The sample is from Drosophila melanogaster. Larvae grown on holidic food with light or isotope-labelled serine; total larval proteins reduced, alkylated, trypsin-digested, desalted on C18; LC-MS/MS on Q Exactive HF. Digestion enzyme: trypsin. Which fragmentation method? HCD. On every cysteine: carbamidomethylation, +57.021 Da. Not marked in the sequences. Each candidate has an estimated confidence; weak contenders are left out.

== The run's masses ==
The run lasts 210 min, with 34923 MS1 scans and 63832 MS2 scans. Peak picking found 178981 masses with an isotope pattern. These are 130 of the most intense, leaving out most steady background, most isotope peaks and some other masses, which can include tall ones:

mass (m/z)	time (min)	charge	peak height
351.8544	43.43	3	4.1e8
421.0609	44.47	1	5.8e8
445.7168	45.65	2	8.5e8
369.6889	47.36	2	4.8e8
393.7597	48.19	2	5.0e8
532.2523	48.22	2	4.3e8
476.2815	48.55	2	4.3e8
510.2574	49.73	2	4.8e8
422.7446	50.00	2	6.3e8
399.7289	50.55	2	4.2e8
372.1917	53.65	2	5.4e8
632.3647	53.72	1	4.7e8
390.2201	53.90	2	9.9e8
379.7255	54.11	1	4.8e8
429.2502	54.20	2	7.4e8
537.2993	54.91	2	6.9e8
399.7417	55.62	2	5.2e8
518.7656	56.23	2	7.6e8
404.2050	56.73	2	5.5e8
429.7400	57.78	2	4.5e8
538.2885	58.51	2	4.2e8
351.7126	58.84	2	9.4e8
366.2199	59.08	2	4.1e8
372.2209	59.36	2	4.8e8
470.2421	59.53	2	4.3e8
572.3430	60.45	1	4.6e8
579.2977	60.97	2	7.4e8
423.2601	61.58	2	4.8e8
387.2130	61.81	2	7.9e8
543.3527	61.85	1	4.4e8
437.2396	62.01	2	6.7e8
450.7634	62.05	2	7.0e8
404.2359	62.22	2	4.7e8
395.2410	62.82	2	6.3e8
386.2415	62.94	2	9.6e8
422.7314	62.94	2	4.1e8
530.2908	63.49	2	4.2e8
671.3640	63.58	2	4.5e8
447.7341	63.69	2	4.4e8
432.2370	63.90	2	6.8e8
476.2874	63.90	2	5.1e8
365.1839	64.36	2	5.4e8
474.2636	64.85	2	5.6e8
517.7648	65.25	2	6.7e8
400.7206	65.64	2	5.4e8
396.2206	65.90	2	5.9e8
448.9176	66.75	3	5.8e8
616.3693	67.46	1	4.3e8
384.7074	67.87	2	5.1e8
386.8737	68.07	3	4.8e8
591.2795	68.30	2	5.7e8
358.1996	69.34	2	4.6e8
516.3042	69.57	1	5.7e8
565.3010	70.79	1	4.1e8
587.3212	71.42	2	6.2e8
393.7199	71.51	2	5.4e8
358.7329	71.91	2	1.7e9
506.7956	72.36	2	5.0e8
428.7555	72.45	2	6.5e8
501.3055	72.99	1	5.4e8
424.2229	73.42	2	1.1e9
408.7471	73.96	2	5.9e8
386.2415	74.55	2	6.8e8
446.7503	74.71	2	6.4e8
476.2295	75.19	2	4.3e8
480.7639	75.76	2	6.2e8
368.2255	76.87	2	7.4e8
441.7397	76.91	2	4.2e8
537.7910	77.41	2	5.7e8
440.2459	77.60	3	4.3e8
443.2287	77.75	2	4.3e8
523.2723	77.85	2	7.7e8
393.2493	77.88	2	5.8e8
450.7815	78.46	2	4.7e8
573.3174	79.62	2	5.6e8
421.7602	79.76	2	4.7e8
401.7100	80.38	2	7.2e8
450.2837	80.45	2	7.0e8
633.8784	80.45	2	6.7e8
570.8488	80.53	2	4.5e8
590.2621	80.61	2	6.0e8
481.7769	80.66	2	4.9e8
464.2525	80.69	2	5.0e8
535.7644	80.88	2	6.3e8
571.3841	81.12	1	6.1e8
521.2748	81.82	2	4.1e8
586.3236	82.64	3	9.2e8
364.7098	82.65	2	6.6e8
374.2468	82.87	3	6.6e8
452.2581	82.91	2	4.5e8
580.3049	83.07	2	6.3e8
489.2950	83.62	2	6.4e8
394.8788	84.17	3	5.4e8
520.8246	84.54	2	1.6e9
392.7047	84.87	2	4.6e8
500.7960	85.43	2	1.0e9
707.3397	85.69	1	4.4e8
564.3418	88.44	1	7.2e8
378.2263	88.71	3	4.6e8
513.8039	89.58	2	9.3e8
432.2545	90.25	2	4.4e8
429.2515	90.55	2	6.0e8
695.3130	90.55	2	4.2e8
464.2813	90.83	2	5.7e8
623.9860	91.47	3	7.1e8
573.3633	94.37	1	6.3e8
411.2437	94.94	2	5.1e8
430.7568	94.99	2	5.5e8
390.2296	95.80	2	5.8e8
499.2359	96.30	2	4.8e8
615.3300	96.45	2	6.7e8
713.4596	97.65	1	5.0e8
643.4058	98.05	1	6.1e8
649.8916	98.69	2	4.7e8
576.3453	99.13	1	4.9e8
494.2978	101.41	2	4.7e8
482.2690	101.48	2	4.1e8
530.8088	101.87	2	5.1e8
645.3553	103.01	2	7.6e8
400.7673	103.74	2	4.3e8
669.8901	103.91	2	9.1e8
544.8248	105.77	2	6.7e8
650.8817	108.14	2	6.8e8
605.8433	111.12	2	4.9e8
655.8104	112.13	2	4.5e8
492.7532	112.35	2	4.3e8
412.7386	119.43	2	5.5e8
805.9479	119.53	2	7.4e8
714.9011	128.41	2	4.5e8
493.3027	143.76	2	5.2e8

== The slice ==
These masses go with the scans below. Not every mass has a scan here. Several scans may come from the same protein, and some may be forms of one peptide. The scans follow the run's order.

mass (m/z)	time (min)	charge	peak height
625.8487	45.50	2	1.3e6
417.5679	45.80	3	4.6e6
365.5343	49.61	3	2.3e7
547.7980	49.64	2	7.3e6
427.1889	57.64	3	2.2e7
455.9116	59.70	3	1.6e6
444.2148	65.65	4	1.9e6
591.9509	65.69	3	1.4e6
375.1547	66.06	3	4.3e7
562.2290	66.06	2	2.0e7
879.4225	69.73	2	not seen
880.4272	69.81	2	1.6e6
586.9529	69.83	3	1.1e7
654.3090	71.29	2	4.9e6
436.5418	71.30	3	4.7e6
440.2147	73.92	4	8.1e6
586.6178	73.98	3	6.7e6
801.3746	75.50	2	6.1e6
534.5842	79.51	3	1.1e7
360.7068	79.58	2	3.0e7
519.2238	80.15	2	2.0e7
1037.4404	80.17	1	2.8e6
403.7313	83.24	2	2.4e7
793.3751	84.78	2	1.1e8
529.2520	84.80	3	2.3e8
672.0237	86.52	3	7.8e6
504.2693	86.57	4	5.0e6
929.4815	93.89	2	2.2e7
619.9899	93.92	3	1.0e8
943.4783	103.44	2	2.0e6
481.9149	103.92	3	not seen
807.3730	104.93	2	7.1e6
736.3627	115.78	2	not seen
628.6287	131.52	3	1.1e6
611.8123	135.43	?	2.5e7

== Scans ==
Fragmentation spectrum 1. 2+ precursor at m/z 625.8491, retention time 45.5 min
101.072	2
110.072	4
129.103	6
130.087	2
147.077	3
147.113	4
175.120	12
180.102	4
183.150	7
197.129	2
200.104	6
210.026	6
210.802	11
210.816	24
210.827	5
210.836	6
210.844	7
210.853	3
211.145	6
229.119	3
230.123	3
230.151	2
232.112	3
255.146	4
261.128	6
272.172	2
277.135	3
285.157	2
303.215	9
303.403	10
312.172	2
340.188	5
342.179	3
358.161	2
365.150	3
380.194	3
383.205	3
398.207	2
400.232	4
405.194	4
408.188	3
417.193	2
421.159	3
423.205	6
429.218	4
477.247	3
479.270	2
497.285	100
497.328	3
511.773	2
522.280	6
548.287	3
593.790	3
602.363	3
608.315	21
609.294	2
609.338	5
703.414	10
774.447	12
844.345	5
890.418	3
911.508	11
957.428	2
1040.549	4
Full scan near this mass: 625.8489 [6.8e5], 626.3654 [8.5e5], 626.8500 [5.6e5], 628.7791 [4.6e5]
Leading candidate: PLEHATGIEKR 99%
From: RH49324p (COX5B, Q86NN8)
Explained peaks: 110.072: H immonium, 175.120: y1, 183.150: a2, 211.145: b2, 303.215: y2, 340.188: b3, 380.194: int(LEH), 477.247: b4, 511.773: y9-H2O(2+), 548.287: b5, 602.363: y5, 703.414: y6, 774.447: y7, 911.508: y8, 1040.549: y9

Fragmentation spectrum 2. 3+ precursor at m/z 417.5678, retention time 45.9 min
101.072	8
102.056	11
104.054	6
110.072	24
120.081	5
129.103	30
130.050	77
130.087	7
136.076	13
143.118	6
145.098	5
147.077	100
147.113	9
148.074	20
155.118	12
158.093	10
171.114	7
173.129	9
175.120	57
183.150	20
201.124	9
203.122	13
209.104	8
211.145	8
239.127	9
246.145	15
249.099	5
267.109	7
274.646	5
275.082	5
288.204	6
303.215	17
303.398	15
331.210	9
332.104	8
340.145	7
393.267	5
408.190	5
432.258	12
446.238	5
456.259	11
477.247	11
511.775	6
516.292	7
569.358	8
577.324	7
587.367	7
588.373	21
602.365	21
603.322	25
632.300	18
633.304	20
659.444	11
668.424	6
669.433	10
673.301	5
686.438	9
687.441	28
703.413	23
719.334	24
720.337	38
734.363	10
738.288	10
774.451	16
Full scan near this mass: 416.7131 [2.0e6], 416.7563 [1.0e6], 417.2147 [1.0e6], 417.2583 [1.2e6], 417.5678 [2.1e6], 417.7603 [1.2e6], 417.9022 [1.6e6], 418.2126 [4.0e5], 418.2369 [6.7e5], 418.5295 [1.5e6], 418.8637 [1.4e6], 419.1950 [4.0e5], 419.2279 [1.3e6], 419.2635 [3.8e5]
Same neutral mass as scan 1, in a different charge state and at about the same time. The peaks in common include scan 1's b2, b4, y1, y2, y5, y6 and y7.
Leading candidate: PLEHATGIEKR 99%
From: RH49324p (COX5B, Q86NN8)
Explained peaks: 102.056: E immonium, 110.072: H immonium, 158.093: y1-NH3, 175.120: y1, 183.150: a2, 211.145: b2, 239.127: b4(2+), 274.646: b5(2+), 303.215: y2, 432.258: y3, 456.259: y8(2+), 477.247: b4, 511.775: y9-H2O(2+), 577.324: y10(2+), 602.365: y5, 703.413: y6, 774.451: y7

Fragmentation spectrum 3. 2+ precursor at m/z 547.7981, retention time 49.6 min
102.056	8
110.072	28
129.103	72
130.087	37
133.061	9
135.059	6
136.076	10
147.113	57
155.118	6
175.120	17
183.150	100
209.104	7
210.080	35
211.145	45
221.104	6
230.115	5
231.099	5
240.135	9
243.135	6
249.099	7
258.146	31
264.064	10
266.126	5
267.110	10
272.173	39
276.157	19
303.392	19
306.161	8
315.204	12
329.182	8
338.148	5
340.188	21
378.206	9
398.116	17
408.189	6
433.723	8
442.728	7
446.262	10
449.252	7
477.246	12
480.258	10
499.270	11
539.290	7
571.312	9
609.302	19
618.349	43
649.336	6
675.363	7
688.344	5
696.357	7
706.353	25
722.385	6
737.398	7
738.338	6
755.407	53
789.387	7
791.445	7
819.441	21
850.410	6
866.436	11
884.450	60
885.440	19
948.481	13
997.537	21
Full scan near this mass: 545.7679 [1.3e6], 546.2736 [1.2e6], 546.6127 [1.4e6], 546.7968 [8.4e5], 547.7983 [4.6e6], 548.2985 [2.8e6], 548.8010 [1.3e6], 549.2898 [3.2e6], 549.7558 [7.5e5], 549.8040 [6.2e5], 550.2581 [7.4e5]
Relative to scan 2, the neutral mass is about 156.10 Da lighter. Recurring here: that scan's b2 and b4. Shifted by that mass, divided by the ion's charge: scan 2's y2 to 147.113 (y1 here), y3 to 276.157 (y2 here), y5 to 446.262 (y4 here), y7 to 618.349 (y6 here), y8(2+) to 378.206 (y7(2+) here).
Leading candidate: PLEHATGIEK 99%
From: RH49324p (COX5B, Q86NN8)
Explained peaks: 102.056: E immonium, 110.072: H immonium, 129.103: y1-H2O, 130.087: y1-NH3, 147.113: y1, 183.150: a2, 209.104: int(HA), 211.145: b2, 230.115: int(ATG), 243.135: int(LE), 249.099: int(EH-H2O), 258.146: y2-H2O, 267.110: int(EH), 276.157: y2, 338.148: int(EHA), 340.188: b3, 378.206: y7(2+), 433.723: y8-H2O(2+), 442.728: y8(2+), 446.262: y4, 449.252: a4, 477.246: b4, 499.270: y9(2+), 539.290: parent-NH3(2+), 618.349: y6, 649.336: b6, 688.344: b7-H2O, 706.353: b7, 737.398: y7-H2O, 755.407: y7, 791.445: a8, 819.441: b8, 866.436: y8-H2O, 884.450: y8, 948.481: b9, 997.537: y9

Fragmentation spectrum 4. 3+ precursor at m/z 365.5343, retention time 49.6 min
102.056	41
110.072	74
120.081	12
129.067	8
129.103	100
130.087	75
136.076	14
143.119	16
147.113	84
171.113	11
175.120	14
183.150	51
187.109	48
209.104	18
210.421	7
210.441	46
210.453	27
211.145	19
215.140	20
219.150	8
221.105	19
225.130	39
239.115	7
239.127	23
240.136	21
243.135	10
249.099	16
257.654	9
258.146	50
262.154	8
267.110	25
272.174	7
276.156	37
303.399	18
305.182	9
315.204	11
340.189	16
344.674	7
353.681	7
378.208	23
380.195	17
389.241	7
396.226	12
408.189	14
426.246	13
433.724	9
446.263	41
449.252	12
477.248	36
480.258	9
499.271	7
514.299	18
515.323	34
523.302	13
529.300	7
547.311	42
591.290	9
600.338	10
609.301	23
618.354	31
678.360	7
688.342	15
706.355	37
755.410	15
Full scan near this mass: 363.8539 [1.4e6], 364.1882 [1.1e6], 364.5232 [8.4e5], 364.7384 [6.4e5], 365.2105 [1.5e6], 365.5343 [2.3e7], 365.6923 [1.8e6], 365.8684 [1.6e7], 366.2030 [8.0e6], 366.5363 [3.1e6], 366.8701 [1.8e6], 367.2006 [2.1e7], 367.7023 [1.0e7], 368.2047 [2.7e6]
Same neutral mass as scan 3, at another charge and at about the same time. Recurring here: that scan's b7, y1, y2, y4, y6, y7, y7(2+) and y9(2+).
Leading candidate: PLEHATGIEK 99%
From: RH49324p (COX5B, Q86NN8)
Explained peaks: 102.056: E immonium, 110.072: H immonium, 129.103: y1-H2O, 130.087: y1-NH3, 143.119: int(GI-CO), 147.113: y1, 171.113: int(GI), 183.150: a2, 209.104: int(HA), 211.145: b2, 215.140: int(LE-CO), 239.115: int(EH-CO), 239.127: b4(2+), 243.135: int(LE), 249.099: int(EH-H2O), 258.146: y2-H2O, 267.110: int(EH), 276.156: y2, 340.189: b3, 344.674: b7-H2O(2+), 353.681: b7(2+), 378.208: y7(2+), 380.195: int(LEH), 389.241: y3, 433.724: y8-H2O(2+), 446.263: y4, 449.252: a4, 477.248: b4, 499.271: y9(2+), 529.300: y5-H2O, 547.311: y5, 600.338: y6-H2O, 618.354: y6, 678.360: a7, 688.342: b7-H2O, 706.355: b7, 755.410: y7

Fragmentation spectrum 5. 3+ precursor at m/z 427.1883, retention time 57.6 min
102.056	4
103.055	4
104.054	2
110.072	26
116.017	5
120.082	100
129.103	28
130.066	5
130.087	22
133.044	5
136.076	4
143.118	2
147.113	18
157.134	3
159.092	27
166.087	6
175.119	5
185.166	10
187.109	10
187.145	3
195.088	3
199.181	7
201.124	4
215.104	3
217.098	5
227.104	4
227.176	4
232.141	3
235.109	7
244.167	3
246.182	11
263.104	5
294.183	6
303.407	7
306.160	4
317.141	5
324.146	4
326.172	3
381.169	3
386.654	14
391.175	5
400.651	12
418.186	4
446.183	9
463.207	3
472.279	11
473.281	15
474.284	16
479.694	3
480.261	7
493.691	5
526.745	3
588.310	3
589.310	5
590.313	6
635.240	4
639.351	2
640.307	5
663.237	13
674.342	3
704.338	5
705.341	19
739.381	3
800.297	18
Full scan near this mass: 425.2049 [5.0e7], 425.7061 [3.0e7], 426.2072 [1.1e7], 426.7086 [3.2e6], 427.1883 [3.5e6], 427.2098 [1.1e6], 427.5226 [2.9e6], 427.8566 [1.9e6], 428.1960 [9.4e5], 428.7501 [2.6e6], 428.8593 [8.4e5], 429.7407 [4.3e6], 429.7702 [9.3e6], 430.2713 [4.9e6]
Leading candidate: RCECGHWFK 99%
From: RH49324p (COX5B, Q86NN8)
Explained peaks: 102.056: E immonium, 110.072: H immonium, 120.082: F immonium, 129.103: y1-H2O, 130.087: y1-NH3, 133.044: C(cam) immonium, 147.113: y1, 159.092: W immonium, 195.088: int(GH), 294.183: y2, 317.141: b2, 324.146: int(HW), 381.169: int(GHW), 400.651: b6(2+), 418.186: a3, 446.183: b3, 480.261: y3, 493.691: b7(2+), 635.240: a5, 663.237: b5, 674.342: y5, 800.297: b6

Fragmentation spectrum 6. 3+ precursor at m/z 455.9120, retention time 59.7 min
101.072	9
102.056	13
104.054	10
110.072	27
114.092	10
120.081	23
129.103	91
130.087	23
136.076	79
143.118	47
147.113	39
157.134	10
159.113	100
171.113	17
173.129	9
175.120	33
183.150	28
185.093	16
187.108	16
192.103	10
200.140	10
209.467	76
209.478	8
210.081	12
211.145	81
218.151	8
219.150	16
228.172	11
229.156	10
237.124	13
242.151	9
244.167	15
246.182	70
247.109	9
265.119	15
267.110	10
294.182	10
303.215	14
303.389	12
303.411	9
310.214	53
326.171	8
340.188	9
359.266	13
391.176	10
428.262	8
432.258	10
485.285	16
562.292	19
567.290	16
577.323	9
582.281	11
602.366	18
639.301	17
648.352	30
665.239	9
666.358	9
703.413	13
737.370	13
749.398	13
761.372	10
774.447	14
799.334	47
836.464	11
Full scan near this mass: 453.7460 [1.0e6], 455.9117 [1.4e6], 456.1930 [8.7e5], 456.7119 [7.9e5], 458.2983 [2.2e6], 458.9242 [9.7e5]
Relative to scan 1, this peptide measures about 115.03 Da heavier. Shared peaks include scan 1's y1, y2, y5, y6 and y7. Moved by the same mass: that scan's b2 to 326.171 (b3 here).
Leading candidate: DPLEHATGIEKR 90%
From: RH49324p (COX5B, Q86NN8)
Explained peaks: 102.056: E immonium, 110.072: H immonium, 175.120: y1, 185.093: a2, 303.215: y2, 326.171: b3, 432.258: y3, 577.323: y10(2+), 602.366: y5, 703.413: y6, 774.447: y7

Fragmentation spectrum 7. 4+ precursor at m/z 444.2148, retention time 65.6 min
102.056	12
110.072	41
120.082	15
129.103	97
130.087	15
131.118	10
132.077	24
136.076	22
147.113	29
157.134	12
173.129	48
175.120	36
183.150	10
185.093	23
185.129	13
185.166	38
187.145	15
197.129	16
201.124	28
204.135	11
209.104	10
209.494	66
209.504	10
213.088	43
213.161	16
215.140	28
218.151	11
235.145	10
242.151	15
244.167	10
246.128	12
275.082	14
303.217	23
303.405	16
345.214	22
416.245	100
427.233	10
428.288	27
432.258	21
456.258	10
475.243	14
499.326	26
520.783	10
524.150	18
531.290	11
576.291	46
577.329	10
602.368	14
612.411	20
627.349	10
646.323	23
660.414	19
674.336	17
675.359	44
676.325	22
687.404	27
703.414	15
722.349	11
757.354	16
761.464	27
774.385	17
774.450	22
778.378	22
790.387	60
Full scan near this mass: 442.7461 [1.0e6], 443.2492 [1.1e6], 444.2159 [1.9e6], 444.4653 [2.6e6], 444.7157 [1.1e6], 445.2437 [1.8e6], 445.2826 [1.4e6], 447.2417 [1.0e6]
Against scan 6, this peptide measures about 408.12 Da heavier. Recurring here: that scan's y1, y2, y3, y5, y6, y7 and y10(2+).
Leading candidate: M[+15.9949]M[+15.9949]NDPLEHATGIEKR 99%
From: RH49324p (COX5B, Q86NN8)
Explained peaks: 102.056: E immonium, 110.072: H immonium, 175.120: y1, 235.145: y6(3+), 303.217: y2, 432.258: y3, 456.258: y8(2+), 520.783: y9(2+), 524.150: b4, 577.329: y10(2+), 602.368: y5, 703.414: y6, 774.450: y7

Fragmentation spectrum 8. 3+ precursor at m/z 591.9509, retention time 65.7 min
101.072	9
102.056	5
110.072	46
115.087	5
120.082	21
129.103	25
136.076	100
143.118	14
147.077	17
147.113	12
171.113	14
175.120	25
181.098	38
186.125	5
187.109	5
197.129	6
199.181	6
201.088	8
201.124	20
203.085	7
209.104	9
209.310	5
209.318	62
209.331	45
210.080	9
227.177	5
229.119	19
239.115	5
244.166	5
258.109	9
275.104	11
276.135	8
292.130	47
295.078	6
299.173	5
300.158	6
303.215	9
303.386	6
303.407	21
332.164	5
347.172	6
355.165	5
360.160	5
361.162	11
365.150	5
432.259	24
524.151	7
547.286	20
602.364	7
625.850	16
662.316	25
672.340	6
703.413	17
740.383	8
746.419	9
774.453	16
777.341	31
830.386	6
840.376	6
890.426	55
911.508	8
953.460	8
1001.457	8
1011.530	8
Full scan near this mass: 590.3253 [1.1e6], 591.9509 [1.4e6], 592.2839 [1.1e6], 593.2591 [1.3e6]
The same neutral mass as scan 7, in a different charge state and at about the same time. Recurring here: that scan's b4, y1, y2, y3, y5, y6 and y7.
Leading candidate: M[+15.9949]M[+15.9949]NDPLEHATGIEKR 99%
From: RH49324p (COX5B, Q86NN8)
Explained peaks: 102.056: E immonium, 110.072: H immonium, 175.120: y1, 295.078: b2, 303.215: y2, 432.259: y3, 524.151: b4, 602.364: y5, 625.850: y11(2+), 703.413: y6, 740.383: y13(2+), 774.453: y7, 911.508: y8

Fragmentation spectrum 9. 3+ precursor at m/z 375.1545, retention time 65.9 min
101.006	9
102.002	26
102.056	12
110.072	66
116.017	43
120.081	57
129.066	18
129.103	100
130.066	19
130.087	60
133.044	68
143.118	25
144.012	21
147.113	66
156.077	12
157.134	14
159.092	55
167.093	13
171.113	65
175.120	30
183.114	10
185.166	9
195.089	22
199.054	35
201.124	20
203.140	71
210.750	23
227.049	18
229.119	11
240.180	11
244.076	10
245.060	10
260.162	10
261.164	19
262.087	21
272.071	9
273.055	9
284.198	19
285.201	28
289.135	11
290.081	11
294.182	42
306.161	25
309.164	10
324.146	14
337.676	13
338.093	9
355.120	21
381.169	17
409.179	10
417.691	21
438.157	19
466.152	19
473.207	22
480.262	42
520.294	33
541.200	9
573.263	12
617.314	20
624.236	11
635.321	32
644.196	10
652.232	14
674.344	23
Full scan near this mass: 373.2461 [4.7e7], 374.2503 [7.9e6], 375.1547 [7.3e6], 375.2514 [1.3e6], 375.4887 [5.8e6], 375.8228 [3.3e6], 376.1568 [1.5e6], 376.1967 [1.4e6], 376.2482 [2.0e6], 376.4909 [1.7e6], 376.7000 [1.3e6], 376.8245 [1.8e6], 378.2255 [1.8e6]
Compared with scan 5, the neutral mass is about 156.10 Da lighter. Recurring here: that scan's y1, y2, y3 and y5. Shifted by that mass: that scan's b3 to 290.081 (b2 here), b6 to 644.196 (b5 here).
Leading candidate: CECGHWFK 99%
From: RH49324p (COX5B, Q86NN8)
Explained peaks: 102.056: E immonium, 110.072: H immonium, 120.081: F immonium, 129.103: y1-H2O, 130.087: y1-NH3, 133.044: a1, 147.113: y1, 159.092: W immonium, 262.087: a2, 272.071: b2-H2O, 290.081: b2, 294.182: y2, 309.164: y4(2+), 337.676: y5(2+), 355.120: int(CGH), 381.169: int(GHW), 409.179: y6-NH3(2+), 417.691: y6(2+), 473.207: y7-H2O(2+), 480.262: y3, 541.200: int(CGHW), 644.196: b5, 674.344: y5

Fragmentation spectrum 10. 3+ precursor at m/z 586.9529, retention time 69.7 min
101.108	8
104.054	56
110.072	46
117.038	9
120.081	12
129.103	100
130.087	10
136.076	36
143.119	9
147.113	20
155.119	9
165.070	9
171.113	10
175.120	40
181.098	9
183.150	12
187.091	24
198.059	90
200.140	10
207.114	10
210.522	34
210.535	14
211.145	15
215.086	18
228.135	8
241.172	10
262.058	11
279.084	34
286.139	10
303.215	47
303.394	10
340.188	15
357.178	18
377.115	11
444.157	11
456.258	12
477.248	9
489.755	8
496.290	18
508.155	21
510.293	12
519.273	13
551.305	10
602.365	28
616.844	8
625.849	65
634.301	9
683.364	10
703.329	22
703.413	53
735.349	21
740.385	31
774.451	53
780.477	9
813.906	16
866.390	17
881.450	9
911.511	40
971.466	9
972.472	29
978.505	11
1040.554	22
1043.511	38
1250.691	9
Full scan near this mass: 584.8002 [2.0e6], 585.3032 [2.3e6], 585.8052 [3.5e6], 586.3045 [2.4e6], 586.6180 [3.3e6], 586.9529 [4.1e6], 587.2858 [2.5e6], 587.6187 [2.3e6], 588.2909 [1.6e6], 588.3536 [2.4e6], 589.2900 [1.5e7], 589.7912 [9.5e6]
Leading candidate: MM[+15.9949]NDPLEHATGIEKR picked at isotope +1 95%
From: RH49324p (COX5B, Q86NN8)
Explained peaks: 101.108: K immonium, 104.054: M immonium, 110.072: H immonium, 143.119: int(GI-CO), 171.113: int(GI), 175.120: y1, 183.150: int(PL-CO), 211.145: int(PL), 215.086: b2-CH4SO, 279.084: b2, 303.215: y2, 340.188: int(PLE), 377.115: int(M[+15.9949]ND), 444.157: b4-CH4SO, 456.258: y8(2+), 477.248: int(PLEH), 508.155: b4, 602.365: y5, 616.844: y11-H2O(2+), 625.849: y11(2+), 683.364: y12(2+), 703.413: y6, 740.385: y13(2+), 774.451: y7, 813.906: y14(2+), 911.511: y8, 1040.554: y9, 1250.691: y11

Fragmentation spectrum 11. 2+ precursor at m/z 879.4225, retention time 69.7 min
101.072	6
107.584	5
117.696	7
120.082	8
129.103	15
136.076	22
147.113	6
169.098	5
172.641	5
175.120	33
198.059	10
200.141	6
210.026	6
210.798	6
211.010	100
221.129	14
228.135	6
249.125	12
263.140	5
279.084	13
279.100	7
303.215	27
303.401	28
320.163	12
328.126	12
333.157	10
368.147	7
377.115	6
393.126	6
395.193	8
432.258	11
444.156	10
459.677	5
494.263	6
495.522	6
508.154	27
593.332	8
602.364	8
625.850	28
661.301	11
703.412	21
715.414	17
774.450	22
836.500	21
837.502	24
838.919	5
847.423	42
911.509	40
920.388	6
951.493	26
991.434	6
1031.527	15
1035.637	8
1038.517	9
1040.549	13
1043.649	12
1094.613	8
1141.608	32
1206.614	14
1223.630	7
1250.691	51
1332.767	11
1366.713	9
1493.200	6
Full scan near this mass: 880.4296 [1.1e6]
Against scan 7, the neutral mass is about 16.00 Da lighter. Shared peaks include scan 7's y1, y2, y3, y5, y6 and y7. Moved by the same mass: that scan's b4 to 508.154.
Leading candidate: M[+15.9949]MNDPLEHATGIEKR 50% / MM[+15.9949]NDPLEHATGIEKR 45%
From: RH49324p (COX5B, Q86NN8)
Explained peaks for the first candidate: 175.120: y1, 279.084: b2, 303.215: y2, 393.126: b3, 432.258: y3, 444.156: b4-CH4SO, 508.154: b4, 602.364: y5, 625.850: y11(2+), 703.412: y6, 774.450: y7, 847.423: parent-CH4SO(2+), 911.509: y8, 991.434: b9-CH4SO, 1040.549: y9, 1250.691: y11

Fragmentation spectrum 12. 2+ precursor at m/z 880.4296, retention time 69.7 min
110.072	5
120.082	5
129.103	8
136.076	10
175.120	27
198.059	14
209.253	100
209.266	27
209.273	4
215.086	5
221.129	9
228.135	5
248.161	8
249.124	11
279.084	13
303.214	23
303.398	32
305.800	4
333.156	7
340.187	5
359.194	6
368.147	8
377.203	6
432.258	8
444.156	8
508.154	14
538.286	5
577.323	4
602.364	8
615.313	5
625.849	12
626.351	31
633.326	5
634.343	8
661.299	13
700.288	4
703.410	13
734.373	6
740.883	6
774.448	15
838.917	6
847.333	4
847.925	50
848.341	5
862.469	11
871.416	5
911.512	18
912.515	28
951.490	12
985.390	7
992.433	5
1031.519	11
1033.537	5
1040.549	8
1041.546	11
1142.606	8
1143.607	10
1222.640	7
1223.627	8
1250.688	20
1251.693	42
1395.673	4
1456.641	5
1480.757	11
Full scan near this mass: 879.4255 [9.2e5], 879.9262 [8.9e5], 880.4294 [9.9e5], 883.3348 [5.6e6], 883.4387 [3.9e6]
Leading candidate: M[+15.9949]MNDPLEHATGIEKR picked at isotope +2 55% / MM[+15.9949]NDPLEHATGIEKR picked at isotope +2 45%
From: RH49324p (COX5B, Q86NN8)
Explained peaks for the first candidate: 110.072: H immonium, 175.120: y1, 215.086: b2-CH4SO, 279.084: b2, 303.214: y2, 340.187: int(PLE), 432.258: y3, 444.156: b4-CH4SO, 508.154: b4, 577.323: y10(2+), 602.364: y5, 625.849: y11(2+), 626.351: y11(2+) M+1, 700.288: b6-H2O, 703.410: y6, 774.448: y7, 847.333: b7, 848.341: b7 M+1, 911.512: y8, 912.515: y8 M+1, 1040.549: y9, 1041.546: y9 M+1, 1250.688: y11, 1251.693: y11 M+1

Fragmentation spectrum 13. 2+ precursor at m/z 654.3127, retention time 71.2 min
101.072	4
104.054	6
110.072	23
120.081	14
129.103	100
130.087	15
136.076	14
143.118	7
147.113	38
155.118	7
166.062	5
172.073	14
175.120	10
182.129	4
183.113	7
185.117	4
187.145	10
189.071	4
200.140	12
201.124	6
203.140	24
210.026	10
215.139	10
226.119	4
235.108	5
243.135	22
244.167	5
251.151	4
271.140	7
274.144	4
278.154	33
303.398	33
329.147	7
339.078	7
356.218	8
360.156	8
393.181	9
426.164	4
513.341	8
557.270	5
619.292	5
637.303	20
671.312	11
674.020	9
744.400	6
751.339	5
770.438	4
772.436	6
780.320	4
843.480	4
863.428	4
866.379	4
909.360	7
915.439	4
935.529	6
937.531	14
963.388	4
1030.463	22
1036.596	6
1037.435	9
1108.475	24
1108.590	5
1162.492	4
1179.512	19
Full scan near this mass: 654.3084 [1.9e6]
Leading candidate: KAAGNDNPFDMK 90%
From: RH49324p (COX5B, Q86NN8)
Explained peaks: 104.054: M immonium, 120.081: F immonium, 129.103: y1-H2O, 130.087: y1-NH3, 147.113: y1, 182.129: b2-H2O, 183.113: b2-NH3, 200.140: b2, 278.154: y2, 360.156: int(PFD), 393.181: y3, 557.270: b6, 619.292: y5-H2O, 637.303: y5, 671.312: b7, 751.339: y6, 866.379: y7, 915.439: b9, 963.388: y8-NH3, 1030.463: b10, 1037.435: y9, 1108.475: y10, 1162.492: y11-NH3, 1179.512: y11

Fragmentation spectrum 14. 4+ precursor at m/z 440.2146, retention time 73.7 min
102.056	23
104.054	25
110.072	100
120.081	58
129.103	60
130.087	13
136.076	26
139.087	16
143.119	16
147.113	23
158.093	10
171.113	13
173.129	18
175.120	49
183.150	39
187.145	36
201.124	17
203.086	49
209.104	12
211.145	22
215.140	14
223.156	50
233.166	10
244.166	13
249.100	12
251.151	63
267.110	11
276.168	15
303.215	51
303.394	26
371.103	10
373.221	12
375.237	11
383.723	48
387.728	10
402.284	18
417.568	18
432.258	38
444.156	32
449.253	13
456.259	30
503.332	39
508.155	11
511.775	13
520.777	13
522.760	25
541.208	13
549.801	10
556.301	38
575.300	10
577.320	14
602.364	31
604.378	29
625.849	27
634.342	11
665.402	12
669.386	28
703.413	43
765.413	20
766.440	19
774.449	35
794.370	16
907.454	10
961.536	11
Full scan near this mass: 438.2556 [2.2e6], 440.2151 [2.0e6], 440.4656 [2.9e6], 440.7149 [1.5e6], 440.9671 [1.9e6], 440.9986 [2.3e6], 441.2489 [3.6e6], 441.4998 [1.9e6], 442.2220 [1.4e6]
Against scan 7, the neutral mass is about 16.00 Da lighter. Recurring here: scan 7's y2, y3, y5, y6, y7, y8(2+), y9(2+) and y10(2+). Shifted by that mass: scan 7's b4 to 508.155.
Leading candidate: MM[+15.9949]NDPLEHATGIEKR 50% / M[+15.9949]MNDPLEHATGIEKR 50%
From: RH49324p (COX5B, Q86NN8)
Explained peaks for the first candidate: 102.056: E immonium, 104.054: M immonium, 110.072: H immonium, 158.093: y1-NH3, 175.120: y1, 303.215: y2, 387.728: y7(2+), 417.568: y11(3+), 432.258: y3, 444.156: b4-CH4SO, 456.259: y8(2+), 508.155: b4, 511.775: y9-H2O(2+), 520.777: y9(2+), 541.208: b5-CH4SO, 577.320: y10(2+), 602.364: y5, 625.849: y11(2+), 703.413: y6, 774.449: y7
Likely interfering peptide: HLPTLTHDELTTVRK (4+, m/z 441.00): 147.113: y1, 251.151: b2, 402.284: y3, 449.253: b4, 503.332: y4, 604.378: y5, 961.536: y8

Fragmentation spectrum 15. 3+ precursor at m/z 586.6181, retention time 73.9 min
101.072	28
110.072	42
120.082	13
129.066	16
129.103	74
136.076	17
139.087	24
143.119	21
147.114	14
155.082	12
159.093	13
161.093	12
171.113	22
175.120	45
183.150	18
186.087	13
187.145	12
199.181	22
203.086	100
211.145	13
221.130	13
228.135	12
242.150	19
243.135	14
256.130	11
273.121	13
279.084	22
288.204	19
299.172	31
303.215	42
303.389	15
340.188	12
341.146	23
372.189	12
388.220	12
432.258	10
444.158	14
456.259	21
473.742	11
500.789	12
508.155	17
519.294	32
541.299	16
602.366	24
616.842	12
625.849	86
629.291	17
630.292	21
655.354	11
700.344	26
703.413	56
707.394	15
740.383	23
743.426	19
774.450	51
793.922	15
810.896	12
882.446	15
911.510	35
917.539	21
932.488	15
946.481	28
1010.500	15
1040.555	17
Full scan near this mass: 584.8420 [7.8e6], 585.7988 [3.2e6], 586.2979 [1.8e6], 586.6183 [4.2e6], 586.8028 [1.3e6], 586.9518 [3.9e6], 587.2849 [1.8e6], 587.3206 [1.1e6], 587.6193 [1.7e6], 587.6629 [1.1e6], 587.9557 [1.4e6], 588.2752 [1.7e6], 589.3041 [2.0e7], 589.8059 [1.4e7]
Against scan 7, this peptide measures about 16.00 Da lighter. Recurring here: scan 7's y1, y2, y3, y5, y6, y7 and y8(2+). Shifted by that mass: scan 7's b4 to 508.155.
Leading candidate: M[+15.9949]MNDPLEHATGIEKR 55% / MM[+15.9949]NDPLEHATGIEKR 40%
From: RH49324p (COX5B, Q86NN8)
Explained peaks for the first candidate: 110.072: H immonium, 175.120: y1, 279.084: b2, 303.215: y2, 340.188: int(PLE), 432.258: y3, 444.158: b4-CH4SO, 456.259: y8(2+), 508.155: b4, 602.366: y5, 616.842: y11-H2O(2+), 625.849: y11(2+), 703.413: y6, 740.383: y13(2+), 774.450: y7, 911.510: y8, 1040.555: y9

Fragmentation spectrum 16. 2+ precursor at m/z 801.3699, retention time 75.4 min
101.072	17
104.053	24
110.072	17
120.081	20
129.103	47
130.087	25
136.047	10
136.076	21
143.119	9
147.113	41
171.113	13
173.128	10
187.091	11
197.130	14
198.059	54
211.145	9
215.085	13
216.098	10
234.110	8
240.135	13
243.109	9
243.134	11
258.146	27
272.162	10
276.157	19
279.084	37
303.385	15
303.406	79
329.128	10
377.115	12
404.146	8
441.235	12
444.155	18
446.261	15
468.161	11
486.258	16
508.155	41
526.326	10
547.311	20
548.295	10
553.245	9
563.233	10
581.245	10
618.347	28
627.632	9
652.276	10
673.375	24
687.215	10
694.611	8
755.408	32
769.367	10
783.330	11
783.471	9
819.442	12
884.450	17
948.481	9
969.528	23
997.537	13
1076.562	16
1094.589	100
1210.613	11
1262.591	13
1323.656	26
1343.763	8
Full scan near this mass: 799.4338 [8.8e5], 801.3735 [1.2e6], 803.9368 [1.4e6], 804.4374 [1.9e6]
Against scan 3, this peptide measures about 507.14 Da heavier. Recurring here: that scan's y1, y2, y4, y6, y7, y8 and y9.
Leading candidate: M[+15.9949]MNDPLEHATGIEK 55% / MM[+15.9949]NDPLEHATGIEK 40%
From: RH49324p (COX5B, Q86NN8)
Explained peaks for the first candidate: 104.053: M immonium, 110.072: H immonium, 129.103: y1-H2O, 130.087: y1-NH3, 143.119: int(GI-CO), 147.113: y1, 171.113: int(GI), 211.145: int(PL), 215.085: b2-CH4SO, 243.134: int(LE), 258.146: y2-H2O, 272.162: int(TGI), 276.157: y2, 279.084: b2, 329.128: b3-CH4SO, 444.155: b4-CH4SO, 446.261: y4, 508.155: b4, 547.311: y5, 618.347: y6, 755.408: y7, 884.450: y8, 997.537: y9, 1094.589: y10, 1262.591: b12-CH4SO, 1323.656: y12

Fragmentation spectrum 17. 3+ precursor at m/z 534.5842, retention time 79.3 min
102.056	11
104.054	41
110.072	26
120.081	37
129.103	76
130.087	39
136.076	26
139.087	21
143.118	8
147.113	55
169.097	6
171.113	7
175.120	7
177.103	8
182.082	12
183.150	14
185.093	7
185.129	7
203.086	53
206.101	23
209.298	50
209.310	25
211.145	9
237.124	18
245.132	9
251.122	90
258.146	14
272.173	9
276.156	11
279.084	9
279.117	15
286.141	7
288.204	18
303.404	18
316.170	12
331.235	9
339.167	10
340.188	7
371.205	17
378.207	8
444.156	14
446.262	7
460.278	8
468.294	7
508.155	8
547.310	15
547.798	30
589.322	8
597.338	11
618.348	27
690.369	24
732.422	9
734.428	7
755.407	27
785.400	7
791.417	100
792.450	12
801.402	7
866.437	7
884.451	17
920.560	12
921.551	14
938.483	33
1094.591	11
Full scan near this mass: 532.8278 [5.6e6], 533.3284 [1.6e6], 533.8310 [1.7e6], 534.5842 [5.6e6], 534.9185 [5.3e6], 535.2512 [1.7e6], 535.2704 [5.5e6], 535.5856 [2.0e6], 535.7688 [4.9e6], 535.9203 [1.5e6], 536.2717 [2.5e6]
Leading candidate: M[+15.9949]MNDPLEHATGIEK 50% / MM[+15.9949]NDPLEHATGIEK 50%
From: RH49324p (COX5B, Q86NN8)
Explained peaks for the first candidate: 102.056: E immonium, 104.054: M immonium, 110.072: H immonium, 129.103: y1-H2O, 130.087: y1-NH3, 147.113: y1, 258.146: y2-H2O, 276.156: y2, 279.084: b2, 340.188: int(PLE), 378.207: y7(2+), 444.156: b4-CH4SO, 446.262: y4, 508.155: b4, 547.310: y5, 547.798: y10(2+), 618.348: y6, 755.407: y7, 866.437: y8-H2O, 884.451: y8, 1094.591: y10
Likely interfering peptide: MFTTEEALK (2+, m/z 535.27): 279.117: b2, 331.235: y3, 460.278: y4, 589.322: y5, 690.369: y6, 791.417: y7, 938.483: y8

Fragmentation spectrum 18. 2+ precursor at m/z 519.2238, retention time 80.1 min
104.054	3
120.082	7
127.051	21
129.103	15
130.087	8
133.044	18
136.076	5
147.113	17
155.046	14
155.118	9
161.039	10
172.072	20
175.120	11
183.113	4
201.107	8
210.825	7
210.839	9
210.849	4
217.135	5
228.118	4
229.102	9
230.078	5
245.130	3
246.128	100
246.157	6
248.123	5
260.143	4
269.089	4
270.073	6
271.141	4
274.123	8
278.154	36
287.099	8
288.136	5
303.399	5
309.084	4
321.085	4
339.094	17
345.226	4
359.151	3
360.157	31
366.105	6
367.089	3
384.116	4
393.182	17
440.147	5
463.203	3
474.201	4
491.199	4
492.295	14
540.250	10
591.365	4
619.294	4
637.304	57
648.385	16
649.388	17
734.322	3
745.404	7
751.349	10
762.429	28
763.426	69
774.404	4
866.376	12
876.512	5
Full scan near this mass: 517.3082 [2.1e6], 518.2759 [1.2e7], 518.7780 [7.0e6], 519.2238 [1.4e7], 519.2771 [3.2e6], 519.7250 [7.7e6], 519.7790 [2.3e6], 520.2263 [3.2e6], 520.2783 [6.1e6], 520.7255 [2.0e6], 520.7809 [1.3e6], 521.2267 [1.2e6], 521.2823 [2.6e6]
Compared with scan 13, this peptide measures about 270.18 Da lighter. Recurring here: scan 13's y1, y2, y3, y5, y6 and y7. Shifted by that mass: that scan's b6 to 287.099 (b3 here).
Leading candidate: GNDNPFDMK 99%
From: RH49324p (COX5B, Q86NN8)
Explained peaks: 104.054: M immonium, 120.082: F immonium, 129.103: y1-H2O, 130.087: y1-NH3, 147.113: y1, 155.046: b2-NH3, 172.072: b2, 260.143: y2-H2O, 269.089: b3-H2O, 270.073: b3-NH3, 278.154: y2, 287.099: b3, 360.157: int(PFD), 384.116: b4-NH3, 393.182: y3, 474.201: int(DNPF), 491.199: int(PFDM), 540.250: y4, 619.294: y5-H2O, 637.304: y5, 734.322: y6-NH3, 751.349: y6, 866.376: y7

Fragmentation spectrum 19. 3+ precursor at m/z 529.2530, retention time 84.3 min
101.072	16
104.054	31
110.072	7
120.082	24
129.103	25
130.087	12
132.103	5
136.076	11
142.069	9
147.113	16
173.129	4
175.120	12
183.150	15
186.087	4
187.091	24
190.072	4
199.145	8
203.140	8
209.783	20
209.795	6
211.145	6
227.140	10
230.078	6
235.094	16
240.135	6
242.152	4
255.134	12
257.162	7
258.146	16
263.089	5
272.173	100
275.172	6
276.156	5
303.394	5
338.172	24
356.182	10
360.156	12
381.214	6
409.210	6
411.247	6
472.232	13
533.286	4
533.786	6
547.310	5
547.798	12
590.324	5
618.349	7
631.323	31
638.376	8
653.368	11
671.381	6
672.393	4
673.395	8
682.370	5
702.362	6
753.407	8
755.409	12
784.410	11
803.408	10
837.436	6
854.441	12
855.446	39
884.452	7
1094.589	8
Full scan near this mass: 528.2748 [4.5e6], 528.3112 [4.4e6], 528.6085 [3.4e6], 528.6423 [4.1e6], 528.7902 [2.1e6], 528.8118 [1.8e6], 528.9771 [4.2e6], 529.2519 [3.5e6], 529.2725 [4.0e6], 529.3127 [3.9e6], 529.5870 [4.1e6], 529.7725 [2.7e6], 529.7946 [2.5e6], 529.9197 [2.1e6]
Relative to scan 3, the neutral mass is about 491.16 Da heavier. Recurring here: that scan's y1, y2, y6, y7 and y8.
Leading candidate: MMNDPLEHATGIEK 99%
From: RH49324p (COX5B, Q86NN8)
Explained peaks: 104.054: M immonium, 110.072: H immonium, 129.103: y1-H2O, 130.087: y1-NH3, 147.113: y1, 235.094: a2, 258.146: y2-H2O, 263.089: b2, 276.156: y2, 547.310: y5, 547.798: y10(2+), 618.349: y6, 755.409: y7, 884.452: y8, 1094.589: y10

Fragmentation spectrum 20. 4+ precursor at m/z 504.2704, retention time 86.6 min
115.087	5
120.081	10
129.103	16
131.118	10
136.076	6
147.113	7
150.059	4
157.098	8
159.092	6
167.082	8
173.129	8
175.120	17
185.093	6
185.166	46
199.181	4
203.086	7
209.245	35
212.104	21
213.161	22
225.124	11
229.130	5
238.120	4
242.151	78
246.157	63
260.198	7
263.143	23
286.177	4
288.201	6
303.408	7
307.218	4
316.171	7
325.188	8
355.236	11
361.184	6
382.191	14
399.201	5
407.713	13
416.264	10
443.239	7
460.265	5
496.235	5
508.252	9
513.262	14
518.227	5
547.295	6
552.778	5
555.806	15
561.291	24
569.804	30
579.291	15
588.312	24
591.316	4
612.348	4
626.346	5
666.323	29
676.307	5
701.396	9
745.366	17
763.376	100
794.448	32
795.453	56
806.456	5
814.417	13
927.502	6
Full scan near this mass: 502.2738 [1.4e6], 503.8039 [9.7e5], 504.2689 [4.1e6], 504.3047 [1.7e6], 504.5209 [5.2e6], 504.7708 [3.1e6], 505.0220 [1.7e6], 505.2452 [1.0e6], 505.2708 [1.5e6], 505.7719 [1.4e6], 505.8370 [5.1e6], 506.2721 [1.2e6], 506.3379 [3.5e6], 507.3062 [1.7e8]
Leading candidate: RGAGTKENPNLIPSAFDAR 99%
From: RH49324p (COX5B, Q86NN8)
Explained peaks: 120.081: F immonium, 157.098: int(PS-CO), 167.082: int(PS-H2O), 175.120: y1, 185.093: int(PS), 212.104: int(NP), 229.130: y2-NH3, 246.157: y2, 325.188: int(PNL), 361.184: y3, 382.191: y7(2+), 399.201: b8-NH3(2+), 407.713: b8(2+), 443.239: b5, 508.252: y4, 513.262: b10(2+), 518.227: int(PSAFD), 561.291: b11-NH3(2+), 569.804: b11(2+), 579.291: y5, 626.346: b12(2+), 666.323: y6, 745.366: y7-H2O, 763.376: y7, 814.417: b8

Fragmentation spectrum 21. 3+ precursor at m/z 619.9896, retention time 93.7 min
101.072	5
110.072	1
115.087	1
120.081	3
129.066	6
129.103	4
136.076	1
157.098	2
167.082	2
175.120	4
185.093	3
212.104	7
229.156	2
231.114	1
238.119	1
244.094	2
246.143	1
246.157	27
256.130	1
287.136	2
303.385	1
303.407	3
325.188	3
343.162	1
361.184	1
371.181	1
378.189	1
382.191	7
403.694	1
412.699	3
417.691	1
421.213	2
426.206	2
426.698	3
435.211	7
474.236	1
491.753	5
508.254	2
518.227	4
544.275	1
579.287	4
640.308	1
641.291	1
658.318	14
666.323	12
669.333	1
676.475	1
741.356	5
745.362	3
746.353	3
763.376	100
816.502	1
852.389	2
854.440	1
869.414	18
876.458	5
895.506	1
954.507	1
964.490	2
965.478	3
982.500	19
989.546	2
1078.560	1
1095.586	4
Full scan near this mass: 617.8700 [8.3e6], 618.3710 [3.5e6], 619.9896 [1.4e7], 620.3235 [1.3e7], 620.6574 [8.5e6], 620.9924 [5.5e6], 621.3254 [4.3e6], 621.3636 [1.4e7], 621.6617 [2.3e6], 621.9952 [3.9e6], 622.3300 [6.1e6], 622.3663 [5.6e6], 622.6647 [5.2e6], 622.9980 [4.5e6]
Against scan 20, this peptide measures about 156.11 Da lighter. Shared peaks include scan 20's y1, y2, y3, y4, y5, y6, y7 and y7(2+). Moved by the same mass, divided by the ion's charge: that scan's b5 to 287.136 (b4 here), b8 to 658.318 (b7 here), b10(2+) to 435.211 (b9(2+) here), b11(2+) to 491.753 (b10(2+) here).
Leading candidate: GAGTKENPNLIPSAFDAR 99%
From: RH49324p (COX5B, Q86NN8)
Explained peaks: 101.072: a2, 120.081: F immonium, 129.066: b2, 157.098: int(PS-CO), 167.082: int(PS-H2O), 175.120: y1, 185.093: int(PS), 212.104: int(NP), 238.119: int(PSA-H2O), 244.094: int(EN), 246.157: y2, 256.130: int(PSA), 287.136: b4, 325.188: int(PNL), 361.184: y3, 378.189: b8(2+), 382.191: y7(2+), 426.206: b9-H2O(2+), 426.698: b9-NH3(2+), 435.211: b9(2+), 491.753: b10(2+), 508.254: y4, 518.227: int(PSAFD), 544.275: b6, 579.287: y5, 640.308: b7-H2O, 641.291: b7-NH3, 658.318: b7, 666.323: y6, 745.362: y7-H2O, 746.353: y7-NH3, 763.376: y7, 852.389: b9-NH3, 869.414: b9, 876.458: y8, 954.507: a10, 964.490: b10-H2O, 965.478: b10-NH3, 982.500: b10, 989.546: y9, 1078.560: b11-NH3, 1095.586: b11

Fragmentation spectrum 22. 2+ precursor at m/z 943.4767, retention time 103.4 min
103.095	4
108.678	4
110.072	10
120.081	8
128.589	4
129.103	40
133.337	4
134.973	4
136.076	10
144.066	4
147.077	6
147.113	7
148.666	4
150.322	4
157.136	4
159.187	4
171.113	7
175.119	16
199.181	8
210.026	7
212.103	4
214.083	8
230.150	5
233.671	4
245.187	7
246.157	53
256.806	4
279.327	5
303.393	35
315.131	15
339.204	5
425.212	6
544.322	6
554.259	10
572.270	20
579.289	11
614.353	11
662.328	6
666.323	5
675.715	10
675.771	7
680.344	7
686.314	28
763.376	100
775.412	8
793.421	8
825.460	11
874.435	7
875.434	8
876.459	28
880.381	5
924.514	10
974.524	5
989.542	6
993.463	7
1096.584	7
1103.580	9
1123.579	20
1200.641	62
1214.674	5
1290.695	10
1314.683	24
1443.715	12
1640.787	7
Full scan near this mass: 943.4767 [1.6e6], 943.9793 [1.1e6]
Relative to scan 21, the neutral mass is about 27.99 Da heavier. Recurring here: that scan's y1, y2, y5, y6, y7, y8 and y9. Shifted by that mass: scan 21's b4 to 315.131, b6 to 572.270, b7 to 686.314, b11 to 1123.579.
Leading candidate: [+27.9949]-GAGTKENPNLIPSAFDAR 85%
From: RH49324p (COX5B, Q86NN8)
Explained peaks: 120.081: F immonium, 175.119: y1, 212.103: int(NP), 214.083: b3, 230.150: int(TK), 246.157: y2, 315.131: b4, 425.212: b5-H2O, 554.259: b6-H2O, 572.270: b6, 579.289: y5, 666.323: y6, 686.314: b7, 763.376: y7, 876.459: y8, 880.381: b9-NH3, 989.542: y9, 993.463: b10-NH3, 1103.580: y10, 1123.579: b11, 1200.641: y11, 1314.683: y12, 1443.715: y13, 1640.787: b16

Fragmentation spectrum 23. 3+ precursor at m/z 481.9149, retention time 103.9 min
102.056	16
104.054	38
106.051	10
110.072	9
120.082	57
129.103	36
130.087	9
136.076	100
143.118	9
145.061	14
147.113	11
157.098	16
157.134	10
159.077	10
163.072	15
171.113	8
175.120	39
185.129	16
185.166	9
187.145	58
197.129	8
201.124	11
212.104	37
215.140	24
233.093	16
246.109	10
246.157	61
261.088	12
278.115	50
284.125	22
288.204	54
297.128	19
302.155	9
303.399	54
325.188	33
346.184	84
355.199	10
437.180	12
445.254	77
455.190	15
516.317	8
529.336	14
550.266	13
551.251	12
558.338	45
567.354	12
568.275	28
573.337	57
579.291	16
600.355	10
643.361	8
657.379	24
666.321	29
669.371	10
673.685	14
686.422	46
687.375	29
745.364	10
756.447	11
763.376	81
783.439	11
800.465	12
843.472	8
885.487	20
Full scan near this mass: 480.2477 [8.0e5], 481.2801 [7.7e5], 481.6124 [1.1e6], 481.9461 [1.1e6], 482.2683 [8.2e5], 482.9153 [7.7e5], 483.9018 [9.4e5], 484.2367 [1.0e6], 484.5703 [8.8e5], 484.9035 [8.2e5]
Against scan 21, this peptide measures about 414.22 Da lighter. Recurring here: that scan's y1, y2, y5, y6 and y7. Shifted by that mass: that scan's b9 to 455.190 (b4 here), b10 to 568.275 (b5 here).
Leading candidate: ENPNLIPSAFDAR 99%
From: RH49324p (COX5B, Q86NN8)
Explained peaks: 102.056: a1, 120.082: F immonium, 175.120: y1, 246.157: y2, 325.188: int(PNL), 437.180: b4-H2O, 455.190: b4, 550.266: b5-H2O, 551.251: b5-NH3, 568.275: b5, 579.291: y5, 666.321: y6, 745.364: y7-H2O, 763.376: y7

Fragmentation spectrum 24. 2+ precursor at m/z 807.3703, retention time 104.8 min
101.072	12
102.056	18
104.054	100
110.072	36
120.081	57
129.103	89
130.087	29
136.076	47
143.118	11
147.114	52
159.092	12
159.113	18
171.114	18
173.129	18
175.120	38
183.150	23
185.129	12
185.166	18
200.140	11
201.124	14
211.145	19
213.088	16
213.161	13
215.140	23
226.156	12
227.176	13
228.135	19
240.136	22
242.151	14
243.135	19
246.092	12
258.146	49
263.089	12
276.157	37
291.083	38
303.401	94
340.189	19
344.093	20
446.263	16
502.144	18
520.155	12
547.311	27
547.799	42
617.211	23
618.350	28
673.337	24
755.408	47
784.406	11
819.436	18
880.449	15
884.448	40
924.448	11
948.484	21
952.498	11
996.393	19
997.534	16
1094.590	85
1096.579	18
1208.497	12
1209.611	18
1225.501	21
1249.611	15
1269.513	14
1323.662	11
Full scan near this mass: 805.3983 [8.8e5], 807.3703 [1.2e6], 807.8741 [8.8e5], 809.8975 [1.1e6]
Against scan 19, the neutral mass is about 27.99 Da heavier. Shared peaks include that scan's y1, y2, y5, y6, y7, y8, y10 and y10(2+). Shifted by that mass: scan 19's b2 to 291.083.
Leading candidate: [+27.9949]-MMNDPLEHATGIEK 65%
From: RH49324p (COX5B, Q86NN8), if the peptide is right
Explained peaks: 102.056: E immonium, 104.054: M immonium, 110.072: H immonium, 129.103: y1-H2O, 130.087: y1-NH3, 143.118: int(GI-CO), 147.114: y1, 171.114: int(GI), 183.150: int(PL-CO), 211.145: int(PL), 213.088: int(DP), 215.140: int(LE-CO), 243.135: int(LE), 246.092: int(MN), 258.146: y2-H2O, 263.089: a2, 276.157: y2, 291.083: b2, 340.189: int(PLE), 446.263: y4, 502.144: b4-H2O, 520.155: b4, 547.311: y5, 547.799: y10(2+), 617.211: b5, 618.350: y6, 755.408: y7, 884.448: y8, 996.393: b8, 997.534: y9, 1094.590: y10, 1209.611: y11, 1225.501: b11, 1323.662: y12

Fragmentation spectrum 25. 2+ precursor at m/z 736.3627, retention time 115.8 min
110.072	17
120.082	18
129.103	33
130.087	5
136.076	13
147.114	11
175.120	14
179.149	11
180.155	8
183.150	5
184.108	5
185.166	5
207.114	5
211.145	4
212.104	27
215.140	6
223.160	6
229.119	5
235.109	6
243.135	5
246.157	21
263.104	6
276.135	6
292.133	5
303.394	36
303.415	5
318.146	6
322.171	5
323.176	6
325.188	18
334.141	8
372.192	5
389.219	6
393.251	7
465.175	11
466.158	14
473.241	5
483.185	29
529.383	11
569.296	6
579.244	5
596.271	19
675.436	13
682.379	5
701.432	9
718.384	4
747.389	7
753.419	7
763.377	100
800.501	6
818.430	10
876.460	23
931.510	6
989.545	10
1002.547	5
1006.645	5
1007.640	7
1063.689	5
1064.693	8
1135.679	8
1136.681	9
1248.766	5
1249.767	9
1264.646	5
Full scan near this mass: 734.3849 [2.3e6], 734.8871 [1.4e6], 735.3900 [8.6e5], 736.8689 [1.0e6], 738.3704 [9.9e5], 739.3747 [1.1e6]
Leading candidate: [+27.9949]-ENPNLIPSAFDAR 40%
From: RH49324p (COX5B, Q86NN8), if the peptide is right
Explained peaks: 120.082: F immonium, 175.120: y1, 246.157: y2, 325.188: int(PNL), 334.141: int(AFD), 465.175: b4-H2O, 466.158: b4-NH3, 483.185: b4, 579.244: b5-NH3, 596.271: b5, 763.377: y7, 876.460: y8, 989.545: y9

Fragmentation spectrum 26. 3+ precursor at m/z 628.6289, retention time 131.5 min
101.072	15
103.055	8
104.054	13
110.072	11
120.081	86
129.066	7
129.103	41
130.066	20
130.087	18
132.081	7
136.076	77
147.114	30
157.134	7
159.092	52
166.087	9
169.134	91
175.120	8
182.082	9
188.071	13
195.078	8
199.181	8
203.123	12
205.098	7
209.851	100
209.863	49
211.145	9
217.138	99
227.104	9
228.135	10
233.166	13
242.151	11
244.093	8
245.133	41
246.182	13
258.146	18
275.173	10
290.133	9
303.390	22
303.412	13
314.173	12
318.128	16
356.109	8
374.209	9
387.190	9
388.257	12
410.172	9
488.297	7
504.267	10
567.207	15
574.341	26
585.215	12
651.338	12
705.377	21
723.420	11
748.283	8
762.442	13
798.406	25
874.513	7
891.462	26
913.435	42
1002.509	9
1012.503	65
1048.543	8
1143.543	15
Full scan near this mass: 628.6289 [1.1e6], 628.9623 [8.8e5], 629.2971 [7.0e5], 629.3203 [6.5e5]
Leading candidate: EEDQTYVQWMWLQK 90%
From: RH49324p (COX5B, Q86NN8)
Explained peaks: 101.072: Q immonium, 104.054: M immonium, 129.103: y1-H2O, 130.087: y1-NH3, 136.076: Y immonium, 147.114: y1, 159.092: W immonium, 258.146: y2-NH3, 275.173: y2, 356.109: b3-H2O, 388.257: y3, 574.341: y4, 585.215: b5-H2O, 705.377: y5, 748.283: b6-H2O, 891.462: y6

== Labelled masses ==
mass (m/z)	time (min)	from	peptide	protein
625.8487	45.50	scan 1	PLEHATGIEKR	COX5B
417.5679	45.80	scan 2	PLEHATGIEKR	COX5B
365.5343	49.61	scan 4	PLEHATGIEK	COX5B
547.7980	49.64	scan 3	PLEHATGIEK	COX5B
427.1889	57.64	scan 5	RCECGHWFK	COX5B
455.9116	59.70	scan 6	DPLEHATGIEKR	COX5B
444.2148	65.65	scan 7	M[+15.9949]M[+15.9949]NDPLEHATGIEKR	COX5B
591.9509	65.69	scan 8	M[+15.9949]M[+15.9949]NDPLEHATGIEKR	COX5B
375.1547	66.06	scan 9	CECGHWFK	COX5B
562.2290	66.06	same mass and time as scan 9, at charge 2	CECGHWFK	COX5B
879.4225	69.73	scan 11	M[+15.9949]MNDPLEHATGIEKR (site uncertain)	COX5B
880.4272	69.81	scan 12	M[+15.9949]MNDPLEHATGIEKR picked at isotope +2 (site uncertain)	COX5B
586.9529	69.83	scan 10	MM[+15.9949]NDPLEHATGIEKR picked at isotope +1	COX5B
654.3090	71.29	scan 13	KAAGNDNPFDMK	COX5B
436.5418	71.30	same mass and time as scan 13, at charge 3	KAAGNDNPFDMK	COX5B
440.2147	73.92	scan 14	MM[+15.9949]NDPLEHATGIEKR (site uncertain)	COX5B
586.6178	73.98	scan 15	M[+15.9949]MNDPLEHATGIEKR (site uncertain)	COX5B
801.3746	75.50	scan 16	M[+15.9949]MNDPLEHATGIEK (site uncertain)	COX5B
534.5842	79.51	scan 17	M[+15.9949]MNDPLEHATGIEK (site uncertain)	COX5B
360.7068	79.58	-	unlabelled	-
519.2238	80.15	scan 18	GNDNPFDMK	COX5B
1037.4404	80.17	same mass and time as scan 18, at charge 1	GNDNPFDMK	COX5B
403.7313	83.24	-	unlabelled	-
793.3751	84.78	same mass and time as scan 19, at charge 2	MMNDPLEHATGIEK	COX5B
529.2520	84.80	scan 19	MMNDPLEHATGIEK	COX5B
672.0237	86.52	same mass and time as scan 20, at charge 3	RGAGTKENPNLIPSAFDAR	COX5B
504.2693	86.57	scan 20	RGAGTKENPNLIPSAFDAR	COX5B
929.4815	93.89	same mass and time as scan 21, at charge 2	GAGTKENPNLIPSAFDAR	COX5B
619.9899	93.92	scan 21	GAGTKENPNLIPSAFDAR	COX5B
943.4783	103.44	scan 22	[+27.9949]-GAGTKENPNLIPSAFDAR	COX5B
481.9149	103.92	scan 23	ENPNLIPSAFDAR	COX5B
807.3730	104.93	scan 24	[+27.9949]-MMNDPLEHATGIEK (uncertain)	COX5B, if the peptide is right
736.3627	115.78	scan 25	[+27.9949]-ENPNLIPSAFDAR (only a guess)	COX5B, if the peptide is right
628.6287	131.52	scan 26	EEDQTYVQWMWLQK	COX5B
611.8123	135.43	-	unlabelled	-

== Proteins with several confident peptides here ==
- Scans 1, 2, 3, 4, 5, 6, 7, 8, 9, 10, 11, 12, 13, 14, 15, 16, 17, 18, 19, 20, 21, 22, 23 and 26: 13 peptides of RH49324p (COX5B, Q86NN8). These scans cover residues 62-76, 81-92, 96-114, 121-134 and 139-147 of its 154 residues. Scans 24 and 25 may belong here too.